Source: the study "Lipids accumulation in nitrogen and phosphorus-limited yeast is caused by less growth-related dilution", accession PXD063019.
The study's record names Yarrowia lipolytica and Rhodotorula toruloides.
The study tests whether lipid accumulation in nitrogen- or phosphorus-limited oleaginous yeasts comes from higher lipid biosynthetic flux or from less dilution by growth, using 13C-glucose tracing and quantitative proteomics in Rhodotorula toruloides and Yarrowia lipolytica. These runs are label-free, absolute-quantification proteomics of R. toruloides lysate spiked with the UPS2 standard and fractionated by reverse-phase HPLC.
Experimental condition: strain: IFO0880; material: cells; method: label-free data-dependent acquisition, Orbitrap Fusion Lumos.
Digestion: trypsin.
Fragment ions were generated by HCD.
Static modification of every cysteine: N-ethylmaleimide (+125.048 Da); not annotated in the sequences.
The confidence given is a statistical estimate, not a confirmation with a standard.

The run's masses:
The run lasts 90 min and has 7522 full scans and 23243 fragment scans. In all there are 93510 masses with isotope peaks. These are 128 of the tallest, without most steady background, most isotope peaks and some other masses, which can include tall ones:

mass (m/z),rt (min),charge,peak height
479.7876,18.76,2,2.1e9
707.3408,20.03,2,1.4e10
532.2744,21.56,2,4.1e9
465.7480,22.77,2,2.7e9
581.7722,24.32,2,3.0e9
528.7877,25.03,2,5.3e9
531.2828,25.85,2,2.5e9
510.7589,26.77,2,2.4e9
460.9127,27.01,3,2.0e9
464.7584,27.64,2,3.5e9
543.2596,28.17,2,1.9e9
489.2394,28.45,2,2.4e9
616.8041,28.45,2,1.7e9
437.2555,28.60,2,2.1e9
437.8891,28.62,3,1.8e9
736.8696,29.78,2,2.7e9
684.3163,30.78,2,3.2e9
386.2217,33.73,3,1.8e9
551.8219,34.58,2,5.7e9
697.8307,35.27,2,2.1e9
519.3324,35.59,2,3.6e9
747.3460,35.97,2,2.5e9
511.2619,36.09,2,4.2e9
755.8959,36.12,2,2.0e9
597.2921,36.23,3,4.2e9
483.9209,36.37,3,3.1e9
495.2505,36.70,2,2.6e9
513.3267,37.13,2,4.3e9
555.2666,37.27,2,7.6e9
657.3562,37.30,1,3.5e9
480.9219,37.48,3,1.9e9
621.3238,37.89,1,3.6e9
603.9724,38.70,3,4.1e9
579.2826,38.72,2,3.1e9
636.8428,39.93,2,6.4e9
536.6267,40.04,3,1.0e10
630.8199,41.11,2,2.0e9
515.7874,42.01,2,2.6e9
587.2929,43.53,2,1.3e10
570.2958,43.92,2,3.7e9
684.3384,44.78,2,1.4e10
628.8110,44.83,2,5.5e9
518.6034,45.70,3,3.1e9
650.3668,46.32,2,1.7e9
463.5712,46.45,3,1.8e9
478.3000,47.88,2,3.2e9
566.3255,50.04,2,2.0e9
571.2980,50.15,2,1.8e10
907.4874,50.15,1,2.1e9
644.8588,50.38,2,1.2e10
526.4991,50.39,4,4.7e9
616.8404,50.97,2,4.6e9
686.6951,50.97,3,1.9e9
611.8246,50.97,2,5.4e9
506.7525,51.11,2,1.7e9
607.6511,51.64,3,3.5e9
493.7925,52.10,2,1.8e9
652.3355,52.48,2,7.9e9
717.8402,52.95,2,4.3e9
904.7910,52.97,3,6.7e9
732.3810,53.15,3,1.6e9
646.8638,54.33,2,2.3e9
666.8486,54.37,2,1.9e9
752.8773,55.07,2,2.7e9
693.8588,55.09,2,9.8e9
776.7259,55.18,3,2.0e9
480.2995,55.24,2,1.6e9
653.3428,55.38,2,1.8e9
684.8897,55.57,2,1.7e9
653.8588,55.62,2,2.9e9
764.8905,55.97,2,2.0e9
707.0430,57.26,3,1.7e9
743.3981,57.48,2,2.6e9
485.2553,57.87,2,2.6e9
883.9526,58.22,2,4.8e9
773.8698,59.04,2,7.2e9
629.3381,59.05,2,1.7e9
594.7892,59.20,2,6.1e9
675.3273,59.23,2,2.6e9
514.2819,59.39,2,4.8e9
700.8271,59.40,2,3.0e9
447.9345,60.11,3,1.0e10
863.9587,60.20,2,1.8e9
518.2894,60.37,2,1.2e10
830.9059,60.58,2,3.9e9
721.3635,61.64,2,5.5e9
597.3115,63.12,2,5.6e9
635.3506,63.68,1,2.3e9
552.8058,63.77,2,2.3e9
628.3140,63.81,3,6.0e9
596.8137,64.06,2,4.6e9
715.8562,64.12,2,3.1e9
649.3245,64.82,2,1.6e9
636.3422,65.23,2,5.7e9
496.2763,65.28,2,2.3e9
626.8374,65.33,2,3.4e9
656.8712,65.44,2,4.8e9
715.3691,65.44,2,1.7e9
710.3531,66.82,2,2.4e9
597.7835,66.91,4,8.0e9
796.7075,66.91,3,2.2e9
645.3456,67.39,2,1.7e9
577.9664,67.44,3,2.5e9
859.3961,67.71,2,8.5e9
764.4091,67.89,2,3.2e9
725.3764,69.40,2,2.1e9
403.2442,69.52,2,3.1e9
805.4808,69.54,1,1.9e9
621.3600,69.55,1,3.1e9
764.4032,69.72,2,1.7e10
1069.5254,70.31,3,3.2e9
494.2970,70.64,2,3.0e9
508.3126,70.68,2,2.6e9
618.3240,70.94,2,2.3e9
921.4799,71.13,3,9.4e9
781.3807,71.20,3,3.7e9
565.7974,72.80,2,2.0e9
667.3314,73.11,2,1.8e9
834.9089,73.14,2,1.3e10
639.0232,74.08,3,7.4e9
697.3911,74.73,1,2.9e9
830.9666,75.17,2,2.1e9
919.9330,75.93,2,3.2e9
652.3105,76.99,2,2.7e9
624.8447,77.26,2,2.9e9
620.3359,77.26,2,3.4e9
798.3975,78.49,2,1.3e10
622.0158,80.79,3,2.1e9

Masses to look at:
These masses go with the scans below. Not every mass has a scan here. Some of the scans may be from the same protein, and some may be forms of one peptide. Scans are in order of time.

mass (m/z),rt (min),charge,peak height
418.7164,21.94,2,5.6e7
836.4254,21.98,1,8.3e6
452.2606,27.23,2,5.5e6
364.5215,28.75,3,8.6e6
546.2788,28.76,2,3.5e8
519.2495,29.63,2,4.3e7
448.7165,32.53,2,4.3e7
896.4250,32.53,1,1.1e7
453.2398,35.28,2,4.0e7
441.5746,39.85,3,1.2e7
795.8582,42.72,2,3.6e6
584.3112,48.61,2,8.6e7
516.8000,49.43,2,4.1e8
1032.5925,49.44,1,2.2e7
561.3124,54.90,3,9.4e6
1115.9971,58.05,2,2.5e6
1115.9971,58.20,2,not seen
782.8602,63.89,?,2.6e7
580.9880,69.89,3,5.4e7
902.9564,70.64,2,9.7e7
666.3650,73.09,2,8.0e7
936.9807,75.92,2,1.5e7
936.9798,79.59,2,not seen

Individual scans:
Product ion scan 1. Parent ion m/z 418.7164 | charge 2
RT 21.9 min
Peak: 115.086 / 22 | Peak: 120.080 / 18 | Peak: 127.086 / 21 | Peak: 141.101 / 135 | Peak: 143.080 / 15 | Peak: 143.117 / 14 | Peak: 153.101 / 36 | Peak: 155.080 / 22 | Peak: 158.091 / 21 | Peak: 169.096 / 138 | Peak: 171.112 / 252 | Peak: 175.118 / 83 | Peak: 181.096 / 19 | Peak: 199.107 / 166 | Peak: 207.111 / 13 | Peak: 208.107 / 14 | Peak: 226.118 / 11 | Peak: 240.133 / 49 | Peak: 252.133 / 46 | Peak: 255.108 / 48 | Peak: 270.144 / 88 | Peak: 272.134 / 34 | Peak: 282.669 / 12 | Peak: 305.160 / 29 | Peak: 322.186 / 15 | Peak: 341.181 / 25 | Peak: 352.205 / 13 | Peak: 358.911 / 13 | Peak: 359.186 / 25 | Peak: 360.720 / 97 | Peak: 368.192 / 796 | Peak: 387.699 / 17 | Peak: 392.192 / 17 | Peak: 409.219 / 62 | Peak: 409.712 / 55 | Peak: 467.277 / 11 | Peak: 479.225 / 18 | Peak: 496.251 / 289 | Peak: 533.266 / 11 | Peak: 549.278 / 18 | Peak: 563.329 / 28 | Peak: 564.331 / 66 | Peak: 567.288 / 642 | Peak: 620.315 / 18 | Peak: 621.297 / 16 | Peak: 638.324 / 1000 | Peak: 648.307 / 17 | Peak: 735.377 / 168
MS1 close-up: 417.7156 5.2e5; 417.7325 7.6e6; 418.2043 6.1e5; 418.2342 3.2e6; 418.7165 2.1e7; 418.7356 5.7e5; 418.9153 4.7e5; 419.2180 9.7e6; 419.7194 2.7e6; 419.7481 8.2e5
Marked peaks:
- 175.118: y1
- 322.186: y2
- 409.219: y3
- 496.251: y4
- 567.288: y5
- 638.324: y6
- 735.377: y7
- 368.192: y7 2+
- 199.107: b2
- 270.144: b3
- 341.181: b4
- 158.091: y1-NH3
- 305.160: y2-NH3
- 392.192: y3-NH3
- 479.225: y4-NH3
- 549.278: y5-H2O
- 620.315: y6-H2O
- 621.297: y6-NH3
- 359.186: y7-H2O 2+
- 181.096: b2-H2O
- 252.133: b3-H2O
- 171.112: a2
- 409.712: parent-H2O 2+
- 115.086: internal AA-CO
- 141.101: internal PA-CO
- 143.080: internal AA
- 169.096: internal PA
- 240.133: internal PAA
- 120.080: Imm-F
Rank 1: TPAASSFR [very high, 99%]
Protein: Putative WD repeat protein (FGENESH: predicted gene_16.119, A0A0K3CRA4)

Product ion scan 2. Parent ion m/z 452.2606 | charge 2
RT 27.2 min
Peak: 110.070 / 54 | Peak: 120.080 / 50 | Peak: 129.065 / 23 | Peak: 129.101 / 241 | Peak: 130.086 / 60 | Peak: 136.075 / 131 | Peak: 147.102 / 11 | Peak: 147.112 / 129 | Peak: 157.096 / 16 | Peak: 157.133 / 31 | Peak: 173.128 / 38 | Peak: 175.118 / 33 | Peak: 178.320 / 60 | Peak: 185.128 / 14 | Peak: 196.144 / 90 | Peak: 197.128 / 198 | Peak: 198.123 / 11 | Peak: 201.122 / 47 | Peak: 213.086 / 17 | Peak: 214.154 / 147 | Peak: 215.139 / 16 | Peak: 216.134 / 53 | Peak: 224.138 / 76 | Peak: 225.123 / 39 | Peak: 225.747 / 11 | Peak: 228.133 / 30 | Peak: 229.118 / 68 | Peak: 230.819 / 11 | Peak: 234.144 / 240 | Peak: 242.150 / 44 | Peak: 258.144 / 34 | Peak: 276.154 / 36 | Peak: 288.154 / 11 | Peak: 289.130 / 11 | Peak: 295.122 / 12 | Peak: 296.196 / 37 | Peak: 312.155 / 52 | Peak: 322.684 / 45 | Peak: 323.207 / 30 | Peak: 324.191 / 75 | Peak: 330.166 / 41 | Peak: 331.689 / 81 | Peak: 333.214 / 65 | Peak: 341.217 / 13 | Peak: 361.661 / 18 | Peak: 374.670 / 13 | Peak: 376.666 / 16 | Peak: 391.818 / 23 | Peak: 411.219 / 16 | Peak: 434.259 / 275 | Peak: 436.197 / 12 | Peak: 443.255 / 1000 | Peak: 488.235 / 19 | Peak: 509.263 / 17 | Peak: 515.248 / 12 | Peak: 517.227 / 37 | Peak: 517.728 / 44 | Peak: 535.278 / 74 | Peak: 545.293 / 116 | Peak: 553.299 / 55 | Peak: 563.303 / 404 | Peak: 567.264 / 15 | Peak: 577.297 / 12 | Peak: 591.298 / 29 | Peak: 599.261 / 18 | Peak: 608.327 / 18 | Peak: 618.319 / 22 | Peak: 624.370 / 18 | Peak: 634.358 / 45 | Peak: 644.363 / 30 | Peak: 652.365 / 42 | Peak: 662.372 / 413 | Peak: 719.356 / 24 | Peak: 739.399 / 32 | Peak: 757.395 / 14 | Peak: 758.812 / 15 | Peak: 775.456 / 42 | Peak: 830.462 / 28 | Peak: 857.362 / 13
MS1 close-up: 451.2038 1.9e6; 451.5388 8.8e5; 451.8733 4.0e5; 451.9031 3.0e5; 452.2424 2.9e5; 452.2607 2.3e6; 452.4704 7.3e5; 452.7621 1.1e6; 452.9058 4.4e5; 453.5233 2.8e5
Marked peaks:
- 147.112: y1
- 234.144: y2
- 333.214: y3
- 434.259: y4
- 563.303: y5
- 662.372: y6
- 331.689: y6 2+
- 775.456: y7
- 242.150: b2
- 341.217: b3
- 129.101: y1-H2O
- 130.086: y1-NH3
- 216.134: y2-H2O
- 545.293: y5-H2O
- 644.363: y6-H2O
- 322.684: y6-H2O 2+
- 224.138: b2-H2O
- 225.123: b2-NH3
- 323.207: b3-H2O
- 324.191: b3-NH3
- 553.299: b5-H2O
- 652.365: b6-H2O
- 739.399: b7-H2O
- 214.154: a2
- 443.255: parent-H2O 2+
- 173.128: internal TV-CO
- 201.122: internal TV
- 229.118: internal VE
- 288.154: internal TVS
- 312.155: internal VET-H2O
- 330.166: internal VET
Rank 1: QLVETVSK [very high, 99%]
Protein: Ubiquitin-activating enzyme E1 1 (FGENESH: predicted gene_2.686, A0A0K3CEN8)

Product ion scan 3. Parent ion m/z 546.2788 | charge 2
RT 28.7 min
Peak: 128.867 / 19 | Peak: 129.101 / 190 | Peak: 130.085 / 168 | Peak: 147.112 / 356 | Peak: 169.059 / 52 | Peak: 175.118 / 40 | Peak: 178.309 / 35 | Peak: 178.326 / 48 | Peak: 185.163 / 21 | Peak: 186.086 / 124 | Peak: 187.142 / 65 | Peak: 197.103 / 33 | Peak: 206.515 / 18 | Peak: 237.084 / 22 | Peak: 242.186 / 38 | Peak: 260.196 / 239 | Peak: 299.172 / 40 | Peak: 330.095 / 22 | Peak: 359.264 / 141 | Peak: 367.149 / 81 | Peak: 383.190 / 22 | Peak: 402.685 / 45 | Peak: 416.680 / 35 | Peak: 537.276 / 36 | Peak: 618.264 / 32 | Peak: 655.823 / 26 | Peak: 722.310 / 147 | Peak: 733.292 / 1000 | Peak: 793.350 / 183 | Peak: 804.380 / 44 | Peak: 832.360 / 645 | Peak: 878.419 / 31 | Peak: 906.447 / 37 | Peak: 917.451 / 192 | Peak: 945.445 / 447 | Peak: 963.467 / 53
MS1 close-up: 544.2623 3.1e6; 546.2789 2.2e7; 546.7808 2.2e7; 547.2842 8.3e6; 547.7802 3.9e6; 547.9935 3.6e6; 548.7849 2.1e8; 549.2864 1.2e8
Marked peaks:
- 147.112: y1
- 260.196: y2
- 359.264: y3
- 878.419: y8
- 618.264: b6
- 733.292: b7
- 367.149: b7 2+
- 832.360: b8
- 416.680: b8 2+
- 945.445: b9
- 129.101: y1-H2O
- 130.085: y1-NH3
- 242.186: y2-H2O
- 197.103: b2-NH3
- 917.451: a9
- 537.276: parent-H2O 2+
Rank 1: GREGSMDVLK [very high, 99%]
Protein: Cystathionine beta-lyase (FGENESH: predicted gene_1.343, A0A0K3C736)

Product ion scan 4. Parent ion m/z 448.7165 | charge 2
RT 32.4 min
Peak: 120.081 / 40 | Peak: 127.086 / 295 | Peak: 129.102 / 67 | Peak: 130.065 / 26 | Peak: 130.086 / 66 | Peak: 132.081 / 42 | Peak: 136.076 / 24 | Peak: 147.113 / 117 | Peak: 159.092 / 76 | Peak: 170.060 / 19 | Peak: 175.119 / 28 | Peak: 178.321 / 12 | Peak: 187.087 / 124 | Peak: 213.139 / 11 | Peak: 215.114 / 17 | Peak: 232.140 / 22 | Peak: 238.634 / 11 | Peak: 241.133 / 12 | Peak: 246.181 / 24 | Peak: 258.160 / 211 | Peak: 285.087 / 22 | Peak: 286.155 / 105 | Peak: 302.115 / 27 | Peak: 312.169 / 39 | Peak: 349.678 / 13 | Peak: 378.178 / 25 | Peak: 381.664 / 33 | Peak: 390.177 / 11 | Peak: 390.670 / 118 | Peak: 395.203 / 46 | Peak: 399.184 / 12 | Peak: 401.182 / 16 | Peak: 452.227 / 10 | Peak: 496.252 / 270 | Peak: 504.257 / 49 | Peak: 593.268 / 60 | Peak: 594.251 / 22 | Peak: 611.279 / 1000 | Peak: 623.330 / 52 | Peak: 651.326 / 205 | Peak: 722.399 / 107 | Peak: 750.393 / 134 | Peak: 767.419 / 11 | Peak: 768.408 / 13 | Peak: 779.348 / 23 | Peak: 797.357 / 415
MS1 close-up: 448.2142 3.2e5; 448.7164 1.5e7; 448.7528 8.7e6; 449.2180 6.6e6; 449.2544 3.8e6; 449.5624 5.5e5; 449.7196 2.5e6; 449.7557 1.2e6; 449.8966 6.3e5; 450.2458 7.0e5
Marked peaks:
- 175.119: y1
- 232.140: y2
- 395.203: y3
- 496.252: y4
- 611.279: y5
- 797.357: y6
- 399.184: y6 2+
- 286.155: b2
- 401.182: b3
- 215.114: y2-NH3
- 378.178: y3-NH3
- 593.268: y5-H2O
- 594.251: y5-NH3
- 779.348: y6-H2O
- 390.177: y6-H2O 2+
- 390.670: y6-NH3 2+
- 258.160: a2
- 302.115: internal WD
- 136.076: Imm-Y
- 159.092: Imm-W
Rank 1: VWDTYGR [very high, 99%]
Protein: Putative WD repeat protein (FGENESH: predicted gene_16.119, A0A0K3CRA4)

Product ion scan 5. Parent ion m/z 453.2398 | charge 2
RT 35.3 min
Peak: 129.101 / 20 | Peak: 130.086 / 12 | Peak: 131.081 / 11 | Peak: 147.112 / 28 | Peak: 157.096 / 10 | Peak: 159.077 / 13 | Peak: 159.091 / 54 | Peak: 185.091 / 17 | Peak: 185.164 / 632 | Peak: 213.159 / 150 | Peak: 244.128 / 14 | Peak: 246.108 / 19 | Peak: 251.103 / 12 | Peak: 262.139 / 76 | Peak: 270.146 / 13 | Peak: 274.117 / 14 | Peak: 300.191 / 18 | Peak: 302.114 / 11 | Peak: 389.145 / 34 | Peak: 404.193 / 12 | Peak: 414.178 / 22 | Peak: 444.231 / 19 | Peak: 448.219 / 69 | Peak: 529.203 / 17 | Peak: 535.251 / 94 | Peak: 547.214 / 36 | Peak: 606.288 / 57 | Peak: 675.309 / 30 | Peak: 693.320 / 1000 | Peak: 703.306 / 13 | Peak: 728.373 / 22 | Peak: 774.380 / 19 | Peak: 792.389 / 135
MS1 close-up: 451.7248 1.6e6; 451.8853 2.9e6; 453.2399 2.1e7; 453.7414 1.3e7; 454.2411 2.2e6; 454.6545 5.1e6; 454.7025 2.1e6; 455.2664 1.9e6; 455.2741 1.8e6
Marked peaks:
- 147.112: y1
- 262.139: y2
- 448.219: y3
- 535.251: y4
- 606.288: y5
- 693.320: y6
- 792.389: y7
- 213.159: b2
- 300.191: b3
- 129.101: y1-H2O
- 130.086: y1-NH3
- 244.128: y2-H2O
- 675.309: y6-H2O
- 774.380: y7-H2O
- 185.164: a2
- 444.231: parent-H2O 2+
- 131.081: internal SA-CO
- 159.077: internal SA
- 246.108: internal SAS
- 274.117: internal SW
- 302.114: internal WD
- 389.145: internal SWD
- 159.091: Imm-W
Rank 1: LVSASWDK [very high, 99%]
Protein: Putative WD repeat protein (FGENESH: predicted gene_16.119, A0A0K3CRA4)

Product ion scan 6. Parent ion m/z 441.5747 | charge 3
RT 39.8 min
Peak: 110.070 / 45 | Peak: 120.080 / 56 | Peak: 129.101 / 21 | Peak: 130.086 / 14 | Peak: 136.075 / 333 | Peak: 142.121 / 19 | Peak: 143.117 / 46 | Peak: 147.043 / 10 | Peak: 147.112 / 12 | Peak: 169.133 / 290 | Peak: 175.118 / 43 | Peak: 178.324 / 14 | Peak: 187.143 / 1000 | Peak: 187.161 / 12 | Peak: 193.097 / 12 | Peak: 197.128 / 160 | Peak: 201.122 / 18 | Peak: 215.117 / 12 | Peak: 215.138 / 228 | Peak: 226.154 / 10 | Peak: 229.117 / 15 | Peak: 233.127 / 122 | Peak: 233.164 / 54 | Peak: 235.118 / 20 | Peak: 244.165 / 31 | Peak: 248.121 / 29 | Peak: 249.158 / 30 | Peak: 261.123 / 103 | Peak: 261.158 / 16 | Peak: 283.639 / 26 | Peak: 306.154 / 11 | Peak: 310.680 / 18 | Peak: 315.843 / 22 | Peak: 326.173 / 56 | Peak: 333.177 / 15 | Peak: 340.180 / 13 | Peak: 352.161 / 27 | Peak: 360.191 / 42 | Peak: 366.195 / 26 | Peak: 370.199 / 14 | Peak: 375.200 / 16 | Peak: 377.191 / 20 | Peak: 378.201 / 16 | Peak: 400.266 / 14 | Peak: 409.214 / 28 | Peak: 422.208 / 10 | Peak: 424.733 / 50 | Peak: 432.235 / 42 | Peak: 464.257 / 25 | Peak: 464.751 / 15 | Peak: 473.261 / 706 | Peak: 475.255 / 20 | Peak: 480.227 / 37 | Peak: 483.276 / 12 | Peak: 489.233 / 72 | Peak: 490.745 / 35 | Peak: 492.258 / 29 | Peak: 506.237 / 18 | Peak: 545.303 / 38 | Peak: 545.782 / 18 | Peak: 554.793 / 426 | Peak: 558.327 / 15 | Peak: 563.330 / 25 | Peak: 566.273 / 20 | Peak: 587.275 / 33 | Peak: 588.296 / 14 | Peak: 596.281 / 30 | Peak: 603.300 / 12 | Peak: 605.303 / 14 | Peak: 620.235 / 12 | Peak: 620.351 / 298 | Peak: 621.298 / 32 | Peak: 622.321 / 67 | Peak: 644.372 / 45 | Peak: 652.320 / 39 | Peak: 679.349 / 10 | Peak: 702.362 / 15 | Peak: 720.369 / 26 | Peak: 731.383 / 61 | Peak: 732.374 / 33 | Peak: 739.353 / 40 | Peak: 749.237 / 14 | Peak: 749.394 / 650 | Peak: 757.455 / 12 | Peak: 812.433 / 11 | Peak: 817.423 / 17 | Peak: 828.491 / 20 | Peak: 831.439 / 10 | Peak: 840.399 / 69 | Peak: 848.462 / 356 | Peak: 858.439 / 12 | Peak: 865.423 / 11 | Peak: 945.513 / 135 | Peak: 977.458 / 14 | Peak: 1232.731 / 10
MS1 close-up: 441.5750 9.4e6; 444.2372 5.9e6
Marked peaks:
- 147.112: y1
- 244.165: y2
- 400.266: y3
- 563.330: y4
- 620.351: y5
- 310.680: y5 2+
- 749.394: y6
- 375.200: y6 2+
- 848.462: y7
- 424.733: y7 2+
- 945.513: y8
- 473.261: y8 2+
- 315.843: y8 3+
- 554.793: y9 2+
- 370.199: y9 3+
- 215.138: b2
- 378.201: b3
- 475.255: b4
- 129.101: y1-H2O
- 130.086: y1-NH3
- 226.154: y2-H2O
- 731.383: y6-H2O
- 732.374: y6-NH3
- 366.195: y6-H2O 2+
- 831.439: y7-NH3
- 464.257: y8-H2O 2+
- 464.751: y8-NH3 2+
- 545.782: y9-H2O 2+
- 197.128: b2-H2O
- 360.191: b3-H2O
- 187.143: a2
- 201.122: internal VE-CO
- 229.117: internal VE
- 233.127: internal YP-CO
- 261.123: internal YP
- 326.173: internal PVE
- 377.191: internal GYR
- 489.233: internal YPVE
- 506.237: internal EGYR
- 136.075: Imm-Y
Rank 1: TLYPVEGYRPK [very high, 99%]
Protein: Putative WD repeat protein (FGENESH: predicted gene_16.119, A0A0K3CRA4)

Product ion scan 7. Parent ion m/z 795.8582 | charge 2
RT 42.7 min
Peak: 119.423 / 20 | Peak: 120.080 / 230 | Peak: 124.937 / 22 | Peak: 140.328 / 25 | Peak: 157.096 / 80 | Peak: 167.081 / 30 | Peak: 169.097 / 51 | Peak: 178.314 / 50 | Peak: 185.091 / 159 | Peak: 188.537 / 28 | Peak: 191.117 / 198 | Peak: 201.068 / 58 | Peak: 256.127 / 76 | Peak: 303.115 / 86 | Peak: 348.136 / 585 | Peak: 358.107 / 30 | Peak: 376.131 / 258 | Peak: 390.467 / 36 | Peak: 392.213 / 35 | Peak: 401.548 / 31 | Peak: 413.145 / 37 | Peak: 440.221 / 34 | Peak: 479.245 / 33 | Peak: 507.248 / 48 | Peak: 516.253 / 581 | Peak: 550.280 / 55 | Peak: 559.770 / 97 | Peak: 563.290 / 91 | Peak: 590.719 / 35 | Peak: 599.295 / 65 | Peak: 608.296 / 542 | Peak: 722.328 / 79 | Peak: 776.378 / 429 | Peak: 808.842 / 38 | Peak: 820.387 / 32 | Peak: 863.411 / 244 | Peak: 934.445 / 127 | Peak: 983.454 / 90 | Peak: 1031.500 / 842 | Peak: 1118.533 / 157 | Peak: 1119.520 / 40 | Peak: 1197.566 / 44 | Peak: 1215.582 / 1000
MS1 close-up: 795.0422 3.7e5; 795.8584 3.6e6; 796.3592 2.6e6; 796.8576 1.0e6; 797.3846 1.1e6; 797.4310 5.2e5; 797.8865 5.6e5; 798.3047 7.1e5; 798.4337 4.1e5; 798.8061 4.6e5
Marked peaks:
- 392.213: y4
- 479.245: y5
- 550.280: y6
- 776.378: y8
- 863.411: y9
- 934.445: y10
- 1031.500: y11
- 516.253: y11 2+
- 1118.533: y12
- 559.770: y12 2+
- 1215.582: y13
- 608.296: y13 2+
- 722.328: y14 2+
- 376.131: b2
- 507.248: y11-H2O 2+
- 1197.566: y13-H2O
- 599.295: y13-H2O 2+
- 348.136: a2
- 157.096: internal PS-CO
- 167.081: internal PS-H2O
- 169.097: internal PA
- 185.091: internal PS
- 256.127: internal SPA
- 120.080: Imm-F
Rank 1: FCPSPASPEASTSGK [very high, 99%]
Protein: Cystathionine beta-lyase (FGENESH: predicted gene_1.343, A0A0K3C736)

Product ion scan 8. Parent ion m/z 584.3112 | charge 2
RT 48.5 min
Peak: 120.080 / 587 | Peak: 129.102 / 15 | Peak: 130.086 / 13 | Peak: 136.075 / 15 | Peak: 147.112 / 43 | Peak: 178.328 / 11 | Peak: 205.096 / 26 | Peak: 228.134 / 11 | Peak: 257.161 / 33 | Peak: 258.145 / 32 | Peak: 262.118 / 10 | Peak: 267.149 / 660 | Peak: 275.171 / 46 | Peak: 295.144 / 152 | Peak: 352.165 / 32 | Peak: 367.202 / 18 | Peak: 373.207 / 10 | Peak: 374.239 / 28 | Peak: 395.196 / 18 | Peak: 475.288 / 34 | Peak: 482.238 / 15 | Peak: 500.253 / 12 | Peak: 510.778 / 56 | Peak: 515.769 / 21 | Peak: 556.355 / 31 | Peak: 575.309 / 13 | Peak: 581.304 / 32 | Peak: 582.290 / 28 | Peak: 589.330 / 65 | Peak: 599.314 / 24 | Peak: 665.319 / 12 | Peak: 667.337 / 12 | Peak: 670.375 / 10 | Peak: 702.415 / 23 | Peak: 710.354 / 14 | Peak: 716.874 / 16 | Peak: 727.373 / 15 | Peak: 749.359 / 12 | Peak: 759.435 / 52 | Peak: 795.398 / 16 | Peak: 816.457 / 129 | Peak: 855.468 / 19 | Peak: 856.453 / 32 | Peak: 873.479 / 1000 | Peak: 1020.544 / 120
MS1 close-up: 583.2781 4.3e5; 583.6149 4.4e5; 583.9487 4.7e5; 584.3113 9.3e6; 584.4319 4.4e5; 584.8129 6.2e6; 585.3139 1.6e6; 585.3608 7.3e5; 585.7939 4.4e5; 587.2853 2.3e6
Marked peaks:
- 147.112: y1
- 275.171: y2
- 374.239: y3
- 475.288: y4
- 589.330: y5
- 702.415: y6
- 759.435: y7
- 816.457: y8
- 873.479: y9
- 1020.544: y10
- 510.778: y10 2+
- 295.144: b2
- 352.165: b3
- 129.102: y1-H2O
- 130.086: y1-NH3
- 257.161: y2-H2O
- 258.145: y2-NH3
- 855.468: y9-H2O
- 856.453: y9-NH3
- 267.149: a2
- 575.309: parent-H2O 2+
- 205.096: internal FG
- 228.134: internal LN
- 262.118: internal FGG
- 120.080: Imm-F
Rank 1: FFGGGLNTVQK [very high, 99%]
Protein: RHTO0S02e00628g1_1 (RHTO0S_02e00628g, A0A061AFL4)

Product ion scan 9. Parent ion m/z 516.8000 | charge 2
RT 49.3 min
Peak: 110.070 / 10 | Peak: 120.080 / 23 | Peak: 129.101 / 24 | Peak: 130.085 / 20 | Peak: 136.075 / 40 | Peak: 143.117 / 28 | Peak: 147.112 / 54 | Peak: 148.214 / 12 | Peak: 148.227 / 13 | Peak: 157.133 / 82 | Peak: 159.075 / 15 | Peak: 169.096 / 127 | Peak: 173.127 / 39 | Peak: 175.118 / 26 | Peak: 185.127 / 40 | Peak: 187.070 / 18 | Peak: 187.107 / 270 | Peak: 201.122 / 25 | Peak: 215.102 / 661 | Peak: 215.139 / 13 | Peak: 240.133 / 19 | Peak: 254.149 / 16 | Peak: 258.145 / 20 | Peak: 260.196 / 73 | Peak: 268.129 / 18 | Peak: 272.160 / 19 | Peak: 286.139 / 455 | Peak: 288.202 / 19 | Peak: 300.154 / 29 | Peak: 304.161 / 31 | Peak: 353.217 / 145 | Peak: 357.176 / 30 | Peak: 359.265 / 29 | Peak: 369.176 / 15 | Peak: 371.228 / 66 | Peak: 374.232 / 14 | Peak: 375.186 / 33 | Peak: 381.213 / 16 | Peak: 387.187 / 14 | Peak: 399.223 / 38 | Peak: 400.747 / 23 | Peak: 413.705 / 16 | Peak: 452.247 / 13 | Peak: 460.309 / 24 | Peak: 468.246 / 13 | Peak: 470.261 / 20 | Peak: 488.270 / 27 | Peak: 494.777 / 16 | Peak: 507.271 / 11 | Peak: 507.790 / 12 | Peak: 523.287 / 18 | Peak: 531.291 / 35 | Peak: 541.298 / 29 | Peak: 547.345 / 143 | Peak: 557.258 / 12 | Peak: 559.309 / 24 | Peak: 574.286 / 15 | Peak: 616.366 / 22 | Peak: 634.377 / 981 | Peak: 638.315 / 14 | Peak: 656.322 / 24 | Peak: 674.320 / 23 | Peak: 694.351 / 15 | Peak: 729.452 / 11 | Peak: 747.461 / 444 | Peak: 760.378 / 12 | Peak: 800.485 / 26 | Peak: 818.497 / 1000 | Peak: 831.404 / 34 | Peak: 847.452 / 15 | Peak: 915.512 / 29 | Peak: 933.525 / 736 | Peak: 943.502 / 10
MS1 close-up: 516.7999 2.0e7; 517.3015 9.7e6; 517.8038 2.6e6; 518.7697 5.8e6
Marked peaks:
- 147.112: y1
- 260.196: y2
- 359.265: y3
- 460.309: y4
- 547.345: y5
- 634.377: y6
- 747.461: y7
- 374.232: y7 2+
- 818.497: y8
- 933.525: y9
- 215.102: b2
- 286.139: b3
- 399.223: b4
- 129.101: y1-H2O
- 130.085: y1-NH3
- 616.366: y6-H2O
- 729.452: y7-H2O
- 800.485: y8-H2O
- 400.747: y8-H2O 2+
- 915.512: y9-H2O
- 268.129: b3-H2O
- 381.213: b4-H2O
- 468.246: b5-H2O
- 656.322: b7-H2O
- 187.107: a2
- 258.145: a3
- 371.228: a4
- 507.790: parent-H2O 2+
- 157.133: internal AL-CO
- 159.075: internal DA-CO
- 173.127: internal LS-CO
- 185.127: internal AL
- 187.070: internal DA
- 201.122: internal LS
- 254.149: internal ALS-H2O
- 272.160: internal ALS
- 300.154: internal DAL
- 375.186: internal SSTV
- 387.187: internal DALS
Rank 1: VDALSSTVLK [very high, 99%]
Protein: Cystathionine beta-lyase (FGENESH: predicted gene_1.343, A0A0K3C736)

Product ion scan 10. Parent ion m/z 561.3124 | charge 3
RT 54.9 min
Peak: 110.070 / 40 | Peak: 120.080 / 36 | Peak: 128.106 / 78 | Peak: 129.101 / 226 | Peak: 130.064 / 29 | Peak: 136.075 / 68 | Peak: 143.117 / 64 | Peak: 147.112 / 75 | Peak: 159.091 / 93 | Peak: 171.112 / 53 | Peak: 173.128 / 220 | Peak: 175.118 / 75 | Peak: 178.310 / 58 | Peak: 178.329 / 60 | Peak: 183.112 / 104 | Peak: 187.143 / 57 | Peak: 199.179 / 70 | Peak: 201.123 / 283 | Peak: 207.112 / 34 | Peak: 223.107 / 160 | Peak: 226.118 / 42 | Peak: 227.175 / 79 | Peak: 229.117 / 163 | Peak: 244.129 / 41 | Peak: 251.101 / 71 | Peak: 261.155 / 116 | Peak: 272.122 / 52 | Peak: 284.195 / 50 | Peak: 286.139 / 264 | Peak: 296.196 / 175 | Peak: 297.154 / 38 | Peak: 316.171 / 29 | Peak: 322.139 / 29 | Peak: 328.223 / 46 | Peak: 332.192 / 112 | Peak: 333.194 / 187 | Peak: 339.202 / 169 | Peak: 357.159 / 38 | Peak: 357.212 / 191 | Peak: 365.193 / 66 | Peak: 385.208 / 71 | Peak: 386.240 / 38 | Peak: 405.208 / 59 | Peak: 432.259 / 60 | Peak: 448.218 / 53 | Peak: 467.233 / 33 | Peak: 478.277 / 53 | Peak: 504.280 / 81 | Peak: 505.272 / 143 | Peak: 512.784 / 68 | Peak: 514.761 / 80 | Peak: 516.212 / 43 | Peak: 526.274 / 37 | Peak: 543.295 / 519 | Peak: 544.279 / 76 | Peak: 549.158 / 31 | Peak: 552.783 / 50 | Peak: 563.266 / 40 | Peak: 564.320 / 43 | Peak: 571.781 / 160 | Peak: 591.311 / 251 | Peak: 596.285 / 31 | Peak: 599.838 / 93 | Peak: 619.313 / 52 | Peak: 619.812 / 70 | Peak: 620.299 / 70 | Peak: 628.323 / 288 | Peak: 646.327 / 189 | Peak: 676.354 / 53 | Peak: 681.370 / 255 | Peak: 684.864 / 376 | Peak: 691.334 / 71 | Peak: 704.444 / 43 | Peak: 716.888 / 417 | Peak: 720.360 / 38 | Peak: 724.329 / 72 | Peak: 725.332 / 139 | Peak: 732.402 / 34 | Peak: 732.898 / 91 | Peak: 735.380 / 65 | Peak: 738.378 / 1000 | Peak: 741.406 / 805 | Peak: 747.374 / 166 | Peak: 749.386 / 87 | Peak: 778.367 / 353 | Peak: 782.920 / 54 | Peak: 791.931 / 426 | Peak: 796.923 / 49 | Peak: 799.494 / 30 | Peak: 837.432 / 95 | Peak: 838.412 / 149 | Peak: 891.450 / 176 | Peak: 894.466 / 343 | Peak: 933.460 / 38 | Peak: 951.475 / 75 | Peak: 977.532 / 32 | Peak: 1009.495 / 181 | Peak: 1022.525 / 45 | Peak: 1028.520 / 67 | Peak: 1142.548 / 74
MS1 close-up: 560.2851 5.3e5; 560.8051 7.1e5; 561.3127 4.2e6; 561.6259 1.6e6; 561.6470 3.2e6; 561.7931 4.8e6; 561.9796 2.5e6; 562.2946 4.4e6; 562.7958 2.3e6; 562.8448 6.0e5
Marked peaks:
- 175.118: y1
- 505.272: y5
- 620.299: y6
- 691.334: y7
- 778.367: y8
- 891.450: y9
- 1028.520: y10
- 514.761: y10 2+
- 1142.548: y11
- 571.781: y11 2+
- 628.323: y12 2+
- 684.864: y13 2+
- 741.406: y14 2+
- 791.931: y15 2+
- 201.123: b2
- 563.266: y11-NH3 2+
- 619.313: y12-H2O 2+
- 619.812: y12-NH3 2+
- 676.354: y13-NH3 2+
- 732.402: y14-H2O 2+
- 732.898: y14-NH3 2+
- 782.920: y15-H2O 2+
- 183.112: b2-H2O
- 296.196: b3-H2O
- 173.128: a2
- 328.223: internal TLL
- 365.193: internal INH
- 478.277: internal LINH
- 110.070: Imm-H
Rank 1: VTLLINHISADGTATR [very high, 99%]
Protein: Alcohol acetyltransferase (AAT19DRAFT_13960, A0A2T0AAA6)

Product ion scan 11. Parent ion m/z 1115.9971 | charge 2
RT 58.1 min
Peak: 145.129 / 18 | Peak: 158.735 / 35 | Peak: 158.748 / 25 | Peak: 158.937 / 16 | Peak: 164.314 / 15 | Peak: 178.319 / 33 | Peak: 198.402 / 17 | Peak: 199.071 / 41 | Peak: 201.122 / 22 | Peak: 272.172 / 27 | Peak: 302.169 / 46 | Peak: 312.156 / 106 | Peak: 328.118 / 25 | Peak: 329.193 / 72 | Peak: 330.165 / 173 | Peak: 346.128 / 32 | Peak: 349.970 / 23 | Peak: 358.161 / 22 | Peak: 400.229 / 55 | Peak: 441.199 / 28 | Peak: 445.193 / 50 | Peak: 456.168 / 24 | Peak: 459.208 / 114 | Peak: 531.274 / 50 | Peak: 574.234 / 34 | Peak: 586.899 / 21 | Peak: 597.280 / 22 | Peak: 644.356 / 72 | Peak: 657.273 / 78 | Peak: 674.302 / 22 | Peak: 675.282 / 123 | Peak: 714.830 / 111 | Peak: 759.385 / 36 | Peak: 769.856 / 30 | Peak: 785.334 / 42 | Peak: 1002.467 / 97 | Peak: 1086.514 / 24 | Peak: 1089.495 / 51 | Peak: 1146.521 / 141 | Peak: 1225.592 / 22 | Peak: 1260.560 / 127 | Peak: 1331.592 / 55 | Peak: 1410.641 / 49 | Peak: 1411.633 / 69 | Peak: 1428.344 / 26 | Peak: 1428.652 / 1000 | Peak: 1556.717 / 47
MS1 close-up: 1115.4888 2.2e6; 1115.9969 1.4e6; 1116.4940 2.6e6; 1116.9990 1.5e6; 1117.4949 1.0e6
Marked peaks:
- 272.172: y2
- 329.193: y3
- 400.229: y4
- 531.274: y5
- 644.356: y6
- 759.385: y7
- 1002.467: y10
- 1089.495: y11
- 1146.521: y12
- 1260.560: y13
- 1331.592: y14
- 1428.652: y15
- 714.830: y15 2+
- 1556.717: y16
- 330.165: b3
- 459.208: b4
- 574.234: b5
- 675.282: b6
- 1410.641: y15-H2O
- 1411.633: y15-NH3
- 769.856: y16-H2O 2+
- 199.071: b2-H2O
- 312.156: b3-H2O
- 441.199: b4-H2O
- 657.273: b6-H2O
- 785.334: b7-H2O
- 302.169: a3
- 201.122: internal SL
- 358.161: internal LED
- 445.193: internal SLED
Rank 1: (+42.01)-SSLEDTQPANGSGGEDLMAGPR [very high, 99%]
Protein: Cystathionine beta-lyase (FGENESH: predicted gene_1.343, A0A0K3C736)

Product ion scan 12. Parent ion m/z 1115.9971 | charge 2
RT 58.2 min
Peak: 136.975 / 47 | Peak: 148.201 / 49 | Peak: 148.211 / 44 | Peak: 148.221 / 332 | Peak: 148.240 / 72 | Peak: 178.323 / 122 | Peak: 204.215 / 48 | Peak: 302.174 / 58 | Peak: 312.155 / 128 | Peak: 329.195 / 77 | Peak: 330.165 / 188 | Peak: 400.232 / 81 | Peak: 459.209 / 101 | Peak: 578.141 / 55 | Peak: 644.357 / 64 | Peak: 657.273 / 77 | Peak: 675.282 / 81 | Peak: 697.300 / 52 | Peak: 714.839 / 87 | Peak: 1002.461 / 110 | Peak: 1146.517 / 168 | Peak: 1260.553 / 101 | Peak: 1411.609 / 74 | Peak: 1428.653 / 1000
The same precursor as scan 11 and at about the same time. The peaks in common include scan 11's y3, y4, y6, y10, y12, y13, y15 and y15 2+.
Marked peaks:
- 329.195: y3
- 400.232: y4
- 644.357: y6
- 1002.461: y10
- 1146.517: y12
- 1260.553: y13
- 1428.653: y15
- 714.839: y15 2+
- 330.165: b3
- 459.209: b4
- 675.282: b6
- 1411.609: y15-NH3
- 312.155: b3-H2O
- 657.273: b6-H2O
- 302.174: a3
Rank 1: (+42.01)-SSLEDTQPANGSGGEDLMAGPR [high, 90%]
Protein: Cystathionine beta-lyase (FGENESH: predicted gene_1.343, A0A0K3C736)

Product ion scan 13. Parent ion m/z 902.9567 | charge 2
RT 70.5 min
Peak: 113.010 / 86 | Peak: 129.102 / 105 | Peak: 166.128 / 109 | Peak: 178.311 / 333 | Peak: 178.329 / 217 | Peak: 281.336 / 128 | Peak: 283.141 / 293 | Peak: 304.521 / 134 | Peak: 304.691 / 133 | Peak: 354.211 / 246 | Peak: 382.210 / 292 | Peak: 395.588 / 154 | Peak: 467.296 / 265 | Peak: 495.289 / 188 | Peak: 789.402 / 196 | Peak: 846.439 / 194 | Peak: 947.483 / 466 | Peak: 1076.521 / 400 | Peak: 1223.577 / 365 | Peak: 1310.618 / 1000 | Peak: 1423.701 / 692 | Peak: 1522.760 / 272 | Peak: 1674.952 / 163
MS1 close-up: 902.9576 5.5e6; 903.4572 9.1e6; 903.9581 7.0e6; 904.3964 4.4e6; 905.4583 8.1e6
Marked peaks:
- 789.402: y7
- 846.439: y8
- 947.483: y9
- 1076.521: y10
- 1223.577: y11
- 1310.618: y12
- 1423.701: y13
- 1522.760: y14
- 283.141: b4
- 382.210: b5
- 495.289: b6
- 354.211: a5
- 467.296: a6
Rank 1: GPGAVLSFETGDVALSER [high, 90%]
Protein: Cystathionine beta-lyase (FGENESH: predicted gene_1.343, A0A0K3C736)

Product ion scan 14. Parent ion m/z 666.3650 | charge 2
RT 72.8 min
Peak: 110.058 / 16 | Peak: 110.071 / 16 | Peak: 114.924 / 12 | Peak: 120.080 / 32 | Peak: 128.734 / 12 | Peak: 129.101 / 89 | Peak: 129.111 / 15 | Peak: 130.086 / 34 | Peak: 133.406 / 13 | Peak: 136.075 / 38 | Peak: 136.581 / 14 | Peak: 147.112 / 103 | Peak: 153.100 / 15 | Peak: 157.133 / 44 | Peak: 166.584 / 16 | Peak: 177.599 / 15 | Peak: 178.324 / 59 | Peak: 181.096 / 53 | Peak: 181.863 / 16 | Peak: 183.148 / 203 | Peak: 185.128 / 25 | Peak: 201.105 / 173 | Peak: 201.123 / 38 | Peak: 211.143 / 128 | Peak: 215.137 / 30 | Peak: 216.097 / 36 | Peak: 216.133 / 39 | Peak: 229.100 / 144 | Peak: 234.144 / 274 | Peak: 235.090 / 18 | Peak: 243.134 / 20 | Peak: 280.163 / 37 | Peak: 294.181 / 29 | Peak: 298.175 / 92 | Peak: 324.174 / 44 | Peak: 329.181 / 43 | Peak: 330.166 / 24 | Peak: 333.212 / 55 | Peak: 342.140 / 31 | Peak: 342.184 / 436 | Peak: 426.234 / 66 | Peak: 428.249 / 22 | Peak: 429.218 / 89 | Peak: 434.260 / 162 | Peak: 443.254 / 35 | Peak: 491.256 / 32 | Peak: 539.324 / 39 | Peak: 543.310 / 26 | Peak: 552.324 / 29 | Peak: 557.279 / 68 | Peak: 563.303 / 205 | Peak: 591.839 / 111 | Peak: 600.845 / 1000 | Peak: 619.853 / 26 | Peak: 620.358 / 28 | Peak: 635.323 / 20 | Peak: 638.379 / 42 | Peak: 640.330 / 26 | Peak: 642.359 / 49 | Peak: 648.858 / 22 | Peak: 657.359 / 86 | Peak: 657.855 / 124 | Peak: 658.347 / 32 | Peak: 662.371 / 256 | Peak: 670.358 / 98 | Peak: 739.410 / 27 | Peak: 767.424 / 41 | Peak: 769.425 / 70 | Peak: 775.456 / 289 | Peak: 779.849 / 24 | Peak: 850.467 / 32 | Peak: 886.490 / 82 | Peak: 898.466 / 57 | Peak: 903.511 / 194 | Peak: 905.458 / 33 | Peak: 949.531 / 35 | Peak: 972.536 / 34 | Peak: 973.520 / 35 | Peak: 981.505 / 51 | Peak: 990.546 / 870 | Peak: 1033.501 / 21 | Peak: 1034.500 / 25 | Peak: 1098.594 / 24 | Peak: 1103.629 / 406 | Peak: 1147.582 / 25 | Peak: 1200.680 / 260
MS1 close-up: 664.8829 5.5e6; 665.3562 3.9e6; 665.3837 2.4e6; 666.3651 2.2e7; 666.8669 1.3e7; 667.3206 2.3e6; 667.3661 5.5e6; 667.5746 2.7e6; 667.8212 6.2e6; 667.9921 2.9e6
Against scan 2, this peptide measures about 428.21 Da heavier. The peaks in common include that scan's y1, y2, y3, y4, y5, y6 and y7. Moved by the same mass: that scan's b2 to 670.358 (b6 here), b3 to 769.425 (b7 here).
Marked peaks:
- 147.112: y1
- 234.144: y2
- 333.212: y3
- 434.260: y4
- 563.303: y5
- 662.371: y6
- 775.456: y7
- 903.511: y8
- 990.546: y9
- 1103.629: y10
- 552.324: y10 2+
- 1200.680: y11
- 600.845: y11 2+
- 229.100: b2
- 342.184: b3
- 429.218: b4
- 557.279: b5
- 670.358: b6
- 769.425: b7
- 898.466: b8
- 1098.594: b10
- 129.101: y1-H2O
- 130.086: y1-NH3
- 216.133: y2-H2O
- 886.490: y8-NH3
- 443.254: y8-H2O 2+
- 972.536: y9-H2O
- 973.520: y9-NH3
- 543.310: y10-H2O 2+
- 591.839: y11-H2O 2+
- 324.174: b3-H2O
- 981.505: b9-H2O
- 201.105: a2
- 642.359: a6
- 657.359: parent-H2O 2+
- 657.855: parent-NH3 2+
- 183.148: internal PL-CO
- 201.123: internal LS
- 211.143: internal PL
- 216.097: internal SQ
- 280.163: internal PLS-H2O
- 298.175: internal PLS
- 329.181: internal LSQ
- 330.166: internal VET
- 426.234: internal PLSQ
- 428.249: internal SQLV
Rank 1: MPLSQLVETVSK [very high, 99%]
Protein: Ubiquitin-activating enzyme E1 1 (FGENESH: predicted gene_2.686, A0A0K3CEN8)

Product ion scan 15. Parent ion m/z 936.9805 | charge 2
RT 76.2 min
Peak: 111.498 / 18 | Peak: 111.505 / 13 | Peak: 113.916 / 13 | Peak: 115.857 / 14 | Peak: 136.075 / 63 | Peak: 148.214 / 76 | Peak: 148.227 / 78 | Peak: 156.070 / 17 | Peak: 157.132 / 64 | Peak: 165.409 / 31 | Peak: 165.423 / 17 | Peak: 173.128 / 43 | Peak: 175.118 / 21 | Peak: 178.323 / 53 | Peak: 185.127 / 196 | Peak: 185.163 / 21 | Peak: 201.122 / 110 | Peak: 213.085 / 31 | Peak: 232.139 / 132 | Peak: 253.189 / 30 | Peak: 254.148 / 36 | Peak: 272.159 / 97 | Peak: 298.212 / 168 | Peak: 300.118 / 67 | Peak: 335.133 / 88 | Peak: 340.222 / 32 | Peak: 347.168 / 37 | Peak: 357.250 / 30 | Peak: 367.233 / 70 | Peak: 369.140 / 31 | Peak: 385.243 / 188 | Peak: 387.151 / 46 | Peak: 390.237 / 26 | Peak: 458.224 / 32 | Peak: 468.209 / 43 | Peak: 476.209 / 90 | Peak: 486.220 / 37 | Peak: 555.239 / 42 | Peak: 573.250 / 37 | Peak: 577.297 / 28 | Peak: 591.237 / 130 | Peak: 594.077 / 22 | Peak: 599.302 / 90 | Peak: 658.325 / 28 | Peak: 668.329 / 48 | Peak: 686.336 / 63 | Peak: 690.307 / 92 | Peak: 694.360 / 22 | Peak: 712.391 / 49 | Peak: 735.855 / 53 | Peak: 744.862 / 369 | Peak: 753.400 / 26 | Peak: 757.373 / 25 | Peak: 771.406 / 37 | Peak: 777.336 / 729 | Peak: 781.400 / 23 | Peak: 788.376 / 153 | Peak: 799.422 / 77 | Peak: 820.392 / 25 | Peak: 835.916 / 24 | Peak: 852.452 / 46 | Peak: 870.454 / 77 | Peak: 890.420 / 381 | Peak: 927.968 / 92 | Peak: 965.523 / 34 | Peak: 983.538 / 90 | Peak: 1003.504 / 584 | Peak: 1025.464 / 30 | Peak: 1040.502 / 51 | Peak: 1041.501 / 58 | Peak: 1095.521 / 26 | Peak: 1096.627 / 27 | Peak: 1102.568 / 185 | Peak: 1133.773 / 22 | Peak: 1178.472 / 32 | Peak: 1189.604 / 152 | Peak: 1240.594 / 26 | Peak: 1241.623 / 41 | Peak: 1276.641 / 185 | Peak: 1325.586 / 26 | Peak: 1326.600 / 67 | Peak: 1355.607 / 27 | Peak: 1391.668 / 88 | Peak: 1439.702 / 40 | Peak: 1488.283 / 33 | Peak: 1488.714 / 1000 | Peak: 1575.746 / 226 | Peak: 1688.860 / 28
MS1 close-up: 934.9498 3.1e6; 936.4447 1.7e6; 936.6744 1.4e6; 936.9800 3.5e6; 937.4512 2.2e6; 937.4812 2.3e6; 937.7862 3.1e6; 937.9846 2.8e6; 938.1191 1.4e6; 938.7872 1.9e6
Marked peaks:
- 175.118: y1
- 232.139: y2
- 347.168: y3
- 476.209: y4
- 591.237: y5
- 690.307: y6
- 777.336: y7
- 890.420: y8
- 1003.504: y9
- 1102.568: y10
- 1189.604: y11
- 1276.641: y12
- 1391.668: y13
- 1488.714: y14
- 744.862: y14 2+
- 1575.746: y15
- 788.376: y15 2+
- 185.127: b2
- 298.212: b3
- 385.243: b4
- 870.454: b9
- 983.538: b10
- 1096.627: b11
- 735.855: y14-H2O 2+
- 835.916: y16-H2O 2+
- 367.233: b4-H2O
- 852.452: b9-H2O
- 965.523: b10-H2O
- 157.132: a2
- 357.250: a4
- 927.968: parent-H2O 2+
- 173.128: internal LS-CO
- 201.122: internal LS
- 213.085: internal PD
- 254.148: internal ALS-H2O
- 272.159: internal ALS
- 300.118: internal SPD
- 387.151: internal SPDS
- 486.220: internal PDSSV
- 599.302: internal PDSSVL
Rank 1: LALSPDSSVLISVDEDGR [very high, 99%]
Protein: Putative WD repeat protein (FGENESH: predicted gene_16.119, A0A0K3CRA4)

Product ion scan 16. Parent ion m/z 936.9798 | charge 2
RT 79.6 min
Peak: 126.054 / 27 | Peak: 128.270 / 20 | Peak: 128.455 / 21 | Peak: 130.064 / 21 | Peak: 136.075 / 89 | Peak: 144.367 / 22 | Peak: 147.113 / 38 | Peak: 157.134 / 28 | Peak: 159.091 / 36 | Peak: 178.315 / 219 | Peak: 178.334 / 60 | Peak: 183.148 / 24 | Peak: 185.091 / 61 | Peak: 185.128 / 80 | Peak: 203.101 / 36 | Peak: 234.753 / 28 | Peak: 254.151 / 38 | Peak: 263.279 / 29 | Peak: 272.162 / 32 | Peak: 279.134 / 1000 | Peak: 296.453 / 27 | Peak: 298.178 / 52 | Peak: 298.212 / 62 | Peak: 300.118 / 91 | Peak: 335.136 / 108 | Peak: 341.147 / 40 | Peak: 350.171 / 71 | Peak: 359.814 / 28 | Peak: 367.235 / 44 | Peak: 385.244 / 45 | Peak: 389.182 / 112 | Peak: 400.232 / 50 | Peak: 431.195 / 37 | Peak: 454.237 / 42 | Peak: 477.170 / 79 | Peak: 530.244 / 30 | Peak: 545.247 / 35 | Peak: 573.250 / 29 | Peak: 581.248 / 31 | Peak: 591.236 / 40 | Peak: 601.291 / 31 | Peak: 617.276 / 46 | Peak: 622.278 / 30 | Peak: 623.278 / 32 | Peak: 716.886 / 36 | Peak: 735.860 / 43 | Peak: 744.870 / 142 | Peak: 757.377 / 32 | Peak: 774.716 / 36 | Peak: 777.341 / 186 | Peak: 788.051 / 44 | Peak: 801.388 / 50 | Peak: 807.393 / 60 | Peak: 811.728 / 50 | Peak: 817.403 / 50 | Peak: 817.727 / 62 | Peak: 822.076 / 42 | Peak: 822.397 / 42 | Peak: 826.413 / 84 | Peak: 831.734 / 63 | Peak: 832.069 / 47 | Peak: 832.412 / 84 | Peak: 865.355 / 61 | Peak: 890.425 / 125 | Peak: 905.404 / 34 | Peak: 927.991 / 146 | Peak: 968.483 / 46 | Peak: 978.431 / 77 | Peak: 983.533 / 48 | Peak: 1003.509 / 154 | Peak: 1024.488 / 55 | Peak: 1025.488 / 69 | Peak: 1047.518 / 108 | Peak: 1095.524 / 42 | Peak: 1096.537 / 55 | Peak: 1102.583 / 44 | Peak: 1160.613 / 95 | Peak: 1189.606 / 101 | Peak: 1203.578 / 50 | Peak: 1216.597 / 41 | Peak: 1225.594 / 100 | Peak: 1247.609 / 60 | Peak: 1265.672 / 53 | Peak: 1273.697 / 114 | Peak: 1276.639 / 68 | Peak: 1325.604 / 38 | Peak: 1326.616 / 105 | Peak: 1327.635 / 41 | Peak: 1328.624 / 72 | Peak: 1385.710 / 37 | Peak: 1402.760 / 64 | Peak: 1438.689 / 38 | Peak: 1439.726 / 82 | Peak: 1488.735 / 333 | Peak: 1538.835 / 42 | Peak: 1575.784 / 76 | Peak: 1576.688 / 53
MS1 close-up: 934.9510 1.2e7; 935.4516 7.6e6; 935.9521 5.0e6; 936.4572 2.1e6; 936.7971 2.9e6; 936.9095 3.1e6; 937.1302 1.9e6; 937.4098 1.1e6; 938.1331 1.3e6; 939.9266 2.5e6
The same precursor as scan 15, but 3 min later. Shared peaks include that scan's y7, y8, y9, y10, y11, y12, y14 and y14 2+.
Marked peaks:
- 591.236: y5
- 777.341: y7
- 890.425: y8
- 1003.509: y9
- 1102.583: y10
- 1189.606: y11
- 1276.639: y12
- 1488.735: y14
- 744.870: y14 2+
- 185.128: b2
- 298.212: b3
- 385.244: b4
- 983.533: b10
- 735.860: y14-H2O 2+
- 367.235: b4-H2O
- 157.134: a2
- 927.991: parent-H2O 2+
- 254.151: internal ALS-H2O
- 272.162: internal ALS
- 298.178: internal LSP
- 300.118: internal SPD
Rank 1: LALSPDSSVLISVDEDGR [very high, 99%]
Protein: Putative WD repeat protein (FGENESH: predicted gene_16.119, A0A0K3CRA4)

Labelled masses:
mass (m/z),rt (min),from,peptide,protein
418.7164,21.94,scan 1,TPAASSFR,Putative WD repeat protein (A0A0K3CRA4)
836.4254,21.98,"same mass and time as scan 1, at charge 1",TPAASSFR,Putative WD repeat protein (A0A0K3CRA4)
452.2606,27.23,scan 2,QLVETVSK,Ubiquitin-activating enzyme E1 1 (A0A0K3CEN8)
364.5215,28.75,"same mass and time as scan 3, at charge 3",GREGSMDVLK,Cystathionine beta-lyase (A0A0K3C736)
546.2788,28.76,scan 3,GREGSMDVLK,Cystathionine beta-lyase (A0A0K3C736)
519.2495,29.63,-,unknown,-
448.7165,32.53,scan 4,VWDTYGR,Putative WD repeat protein (A0A0K3CRA4)
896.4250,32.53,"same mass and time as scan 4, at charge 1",VWDTYGR,Putative WD repeat protein (A0A0K3CRA4)
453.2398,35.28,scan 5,LVSASWDK,Putative WD repeat protein (A0A0K3CRA4)
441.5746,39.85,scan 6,TLYPVEGYRPK,Putative WD repeat protein (A0A0K3CRA4)
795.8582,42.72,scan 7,FCPSPASPEASTSGK,Cystathionine beta-lyase (A0A0K3C736)
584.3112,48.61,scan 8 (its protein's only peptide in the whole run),FFGGGLNTVQK,RHTO0S02e00628g1_1 (A0A061AFL4) (rests on one peptide)
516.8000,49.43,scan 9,VDALSSTVLK,Cystathionine beta-lyase (A0A0K3C736)
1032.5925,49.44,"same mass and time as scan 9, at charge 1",VDALSSTVLK,Cystathionine beta-lyase (A0A0K3C736)
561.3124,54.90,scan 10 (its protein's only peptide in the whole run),VTLLINHISADGTATR,Alcohol acetyltransferase (A0A2T0AAA6) (rests on one peptide)
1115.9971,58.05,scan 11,(+42.01)-SSLEDTQPANGSGGEDLMAGPR,Cystathionine beta-lyase (A0A0K3C736)
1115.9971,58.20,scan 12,(+42.01)-SSLEDTQPANGSGGEDLMAGPR,Cystathionine beta-lyase (A0A0K3C736)
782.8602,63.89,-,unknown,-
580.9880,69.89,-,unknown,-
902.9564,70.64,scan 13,GPGAVLSFETGDVALSER,Cystathionine beta-lyase (A0A0K3C736)
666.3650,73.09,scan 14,MPLSQLVETVSK,Ubiquitin-activating enzyme E1 1 (A0A0K3CEN8)
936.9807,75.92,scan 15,LALSPDSSVLISVDEDGR,Putative WD repeat protein (A0A0K3CRA4)
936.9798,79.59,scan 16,LALSPDSSVLISVDEDGR,Putative WD repeat protein (A0A0K3CRA4)

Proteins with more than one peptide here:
- Scans 1, 4, 5, 6, 15 and 16: 5 peptides of Putative WD repeat protein (FGENESH: predicted gene_16.119, A0A0K3CRA4). These scans cover residues 14-21, 76-93, 188-198, 512-519 and 523-529 of its 907 residues.
- Scans 2 and 14: 2 peptides of Ubiquitin-activating enzyme E1 1 (FGENESH: predicted gene_2.686, A0A0K3CEN8). These scans cover residues 977-988 of its 1023 residues.
- Scans 3, 7, 9, 11, 12 and 13: 5 peptides of Cystathionine beta-lyase (FGENESH: predicted gene_1.343, A0A0K3C736). These scans cover residues 325-342, 529-538, 684-693, 938-959 and 1369-1383 of its 2165 residues.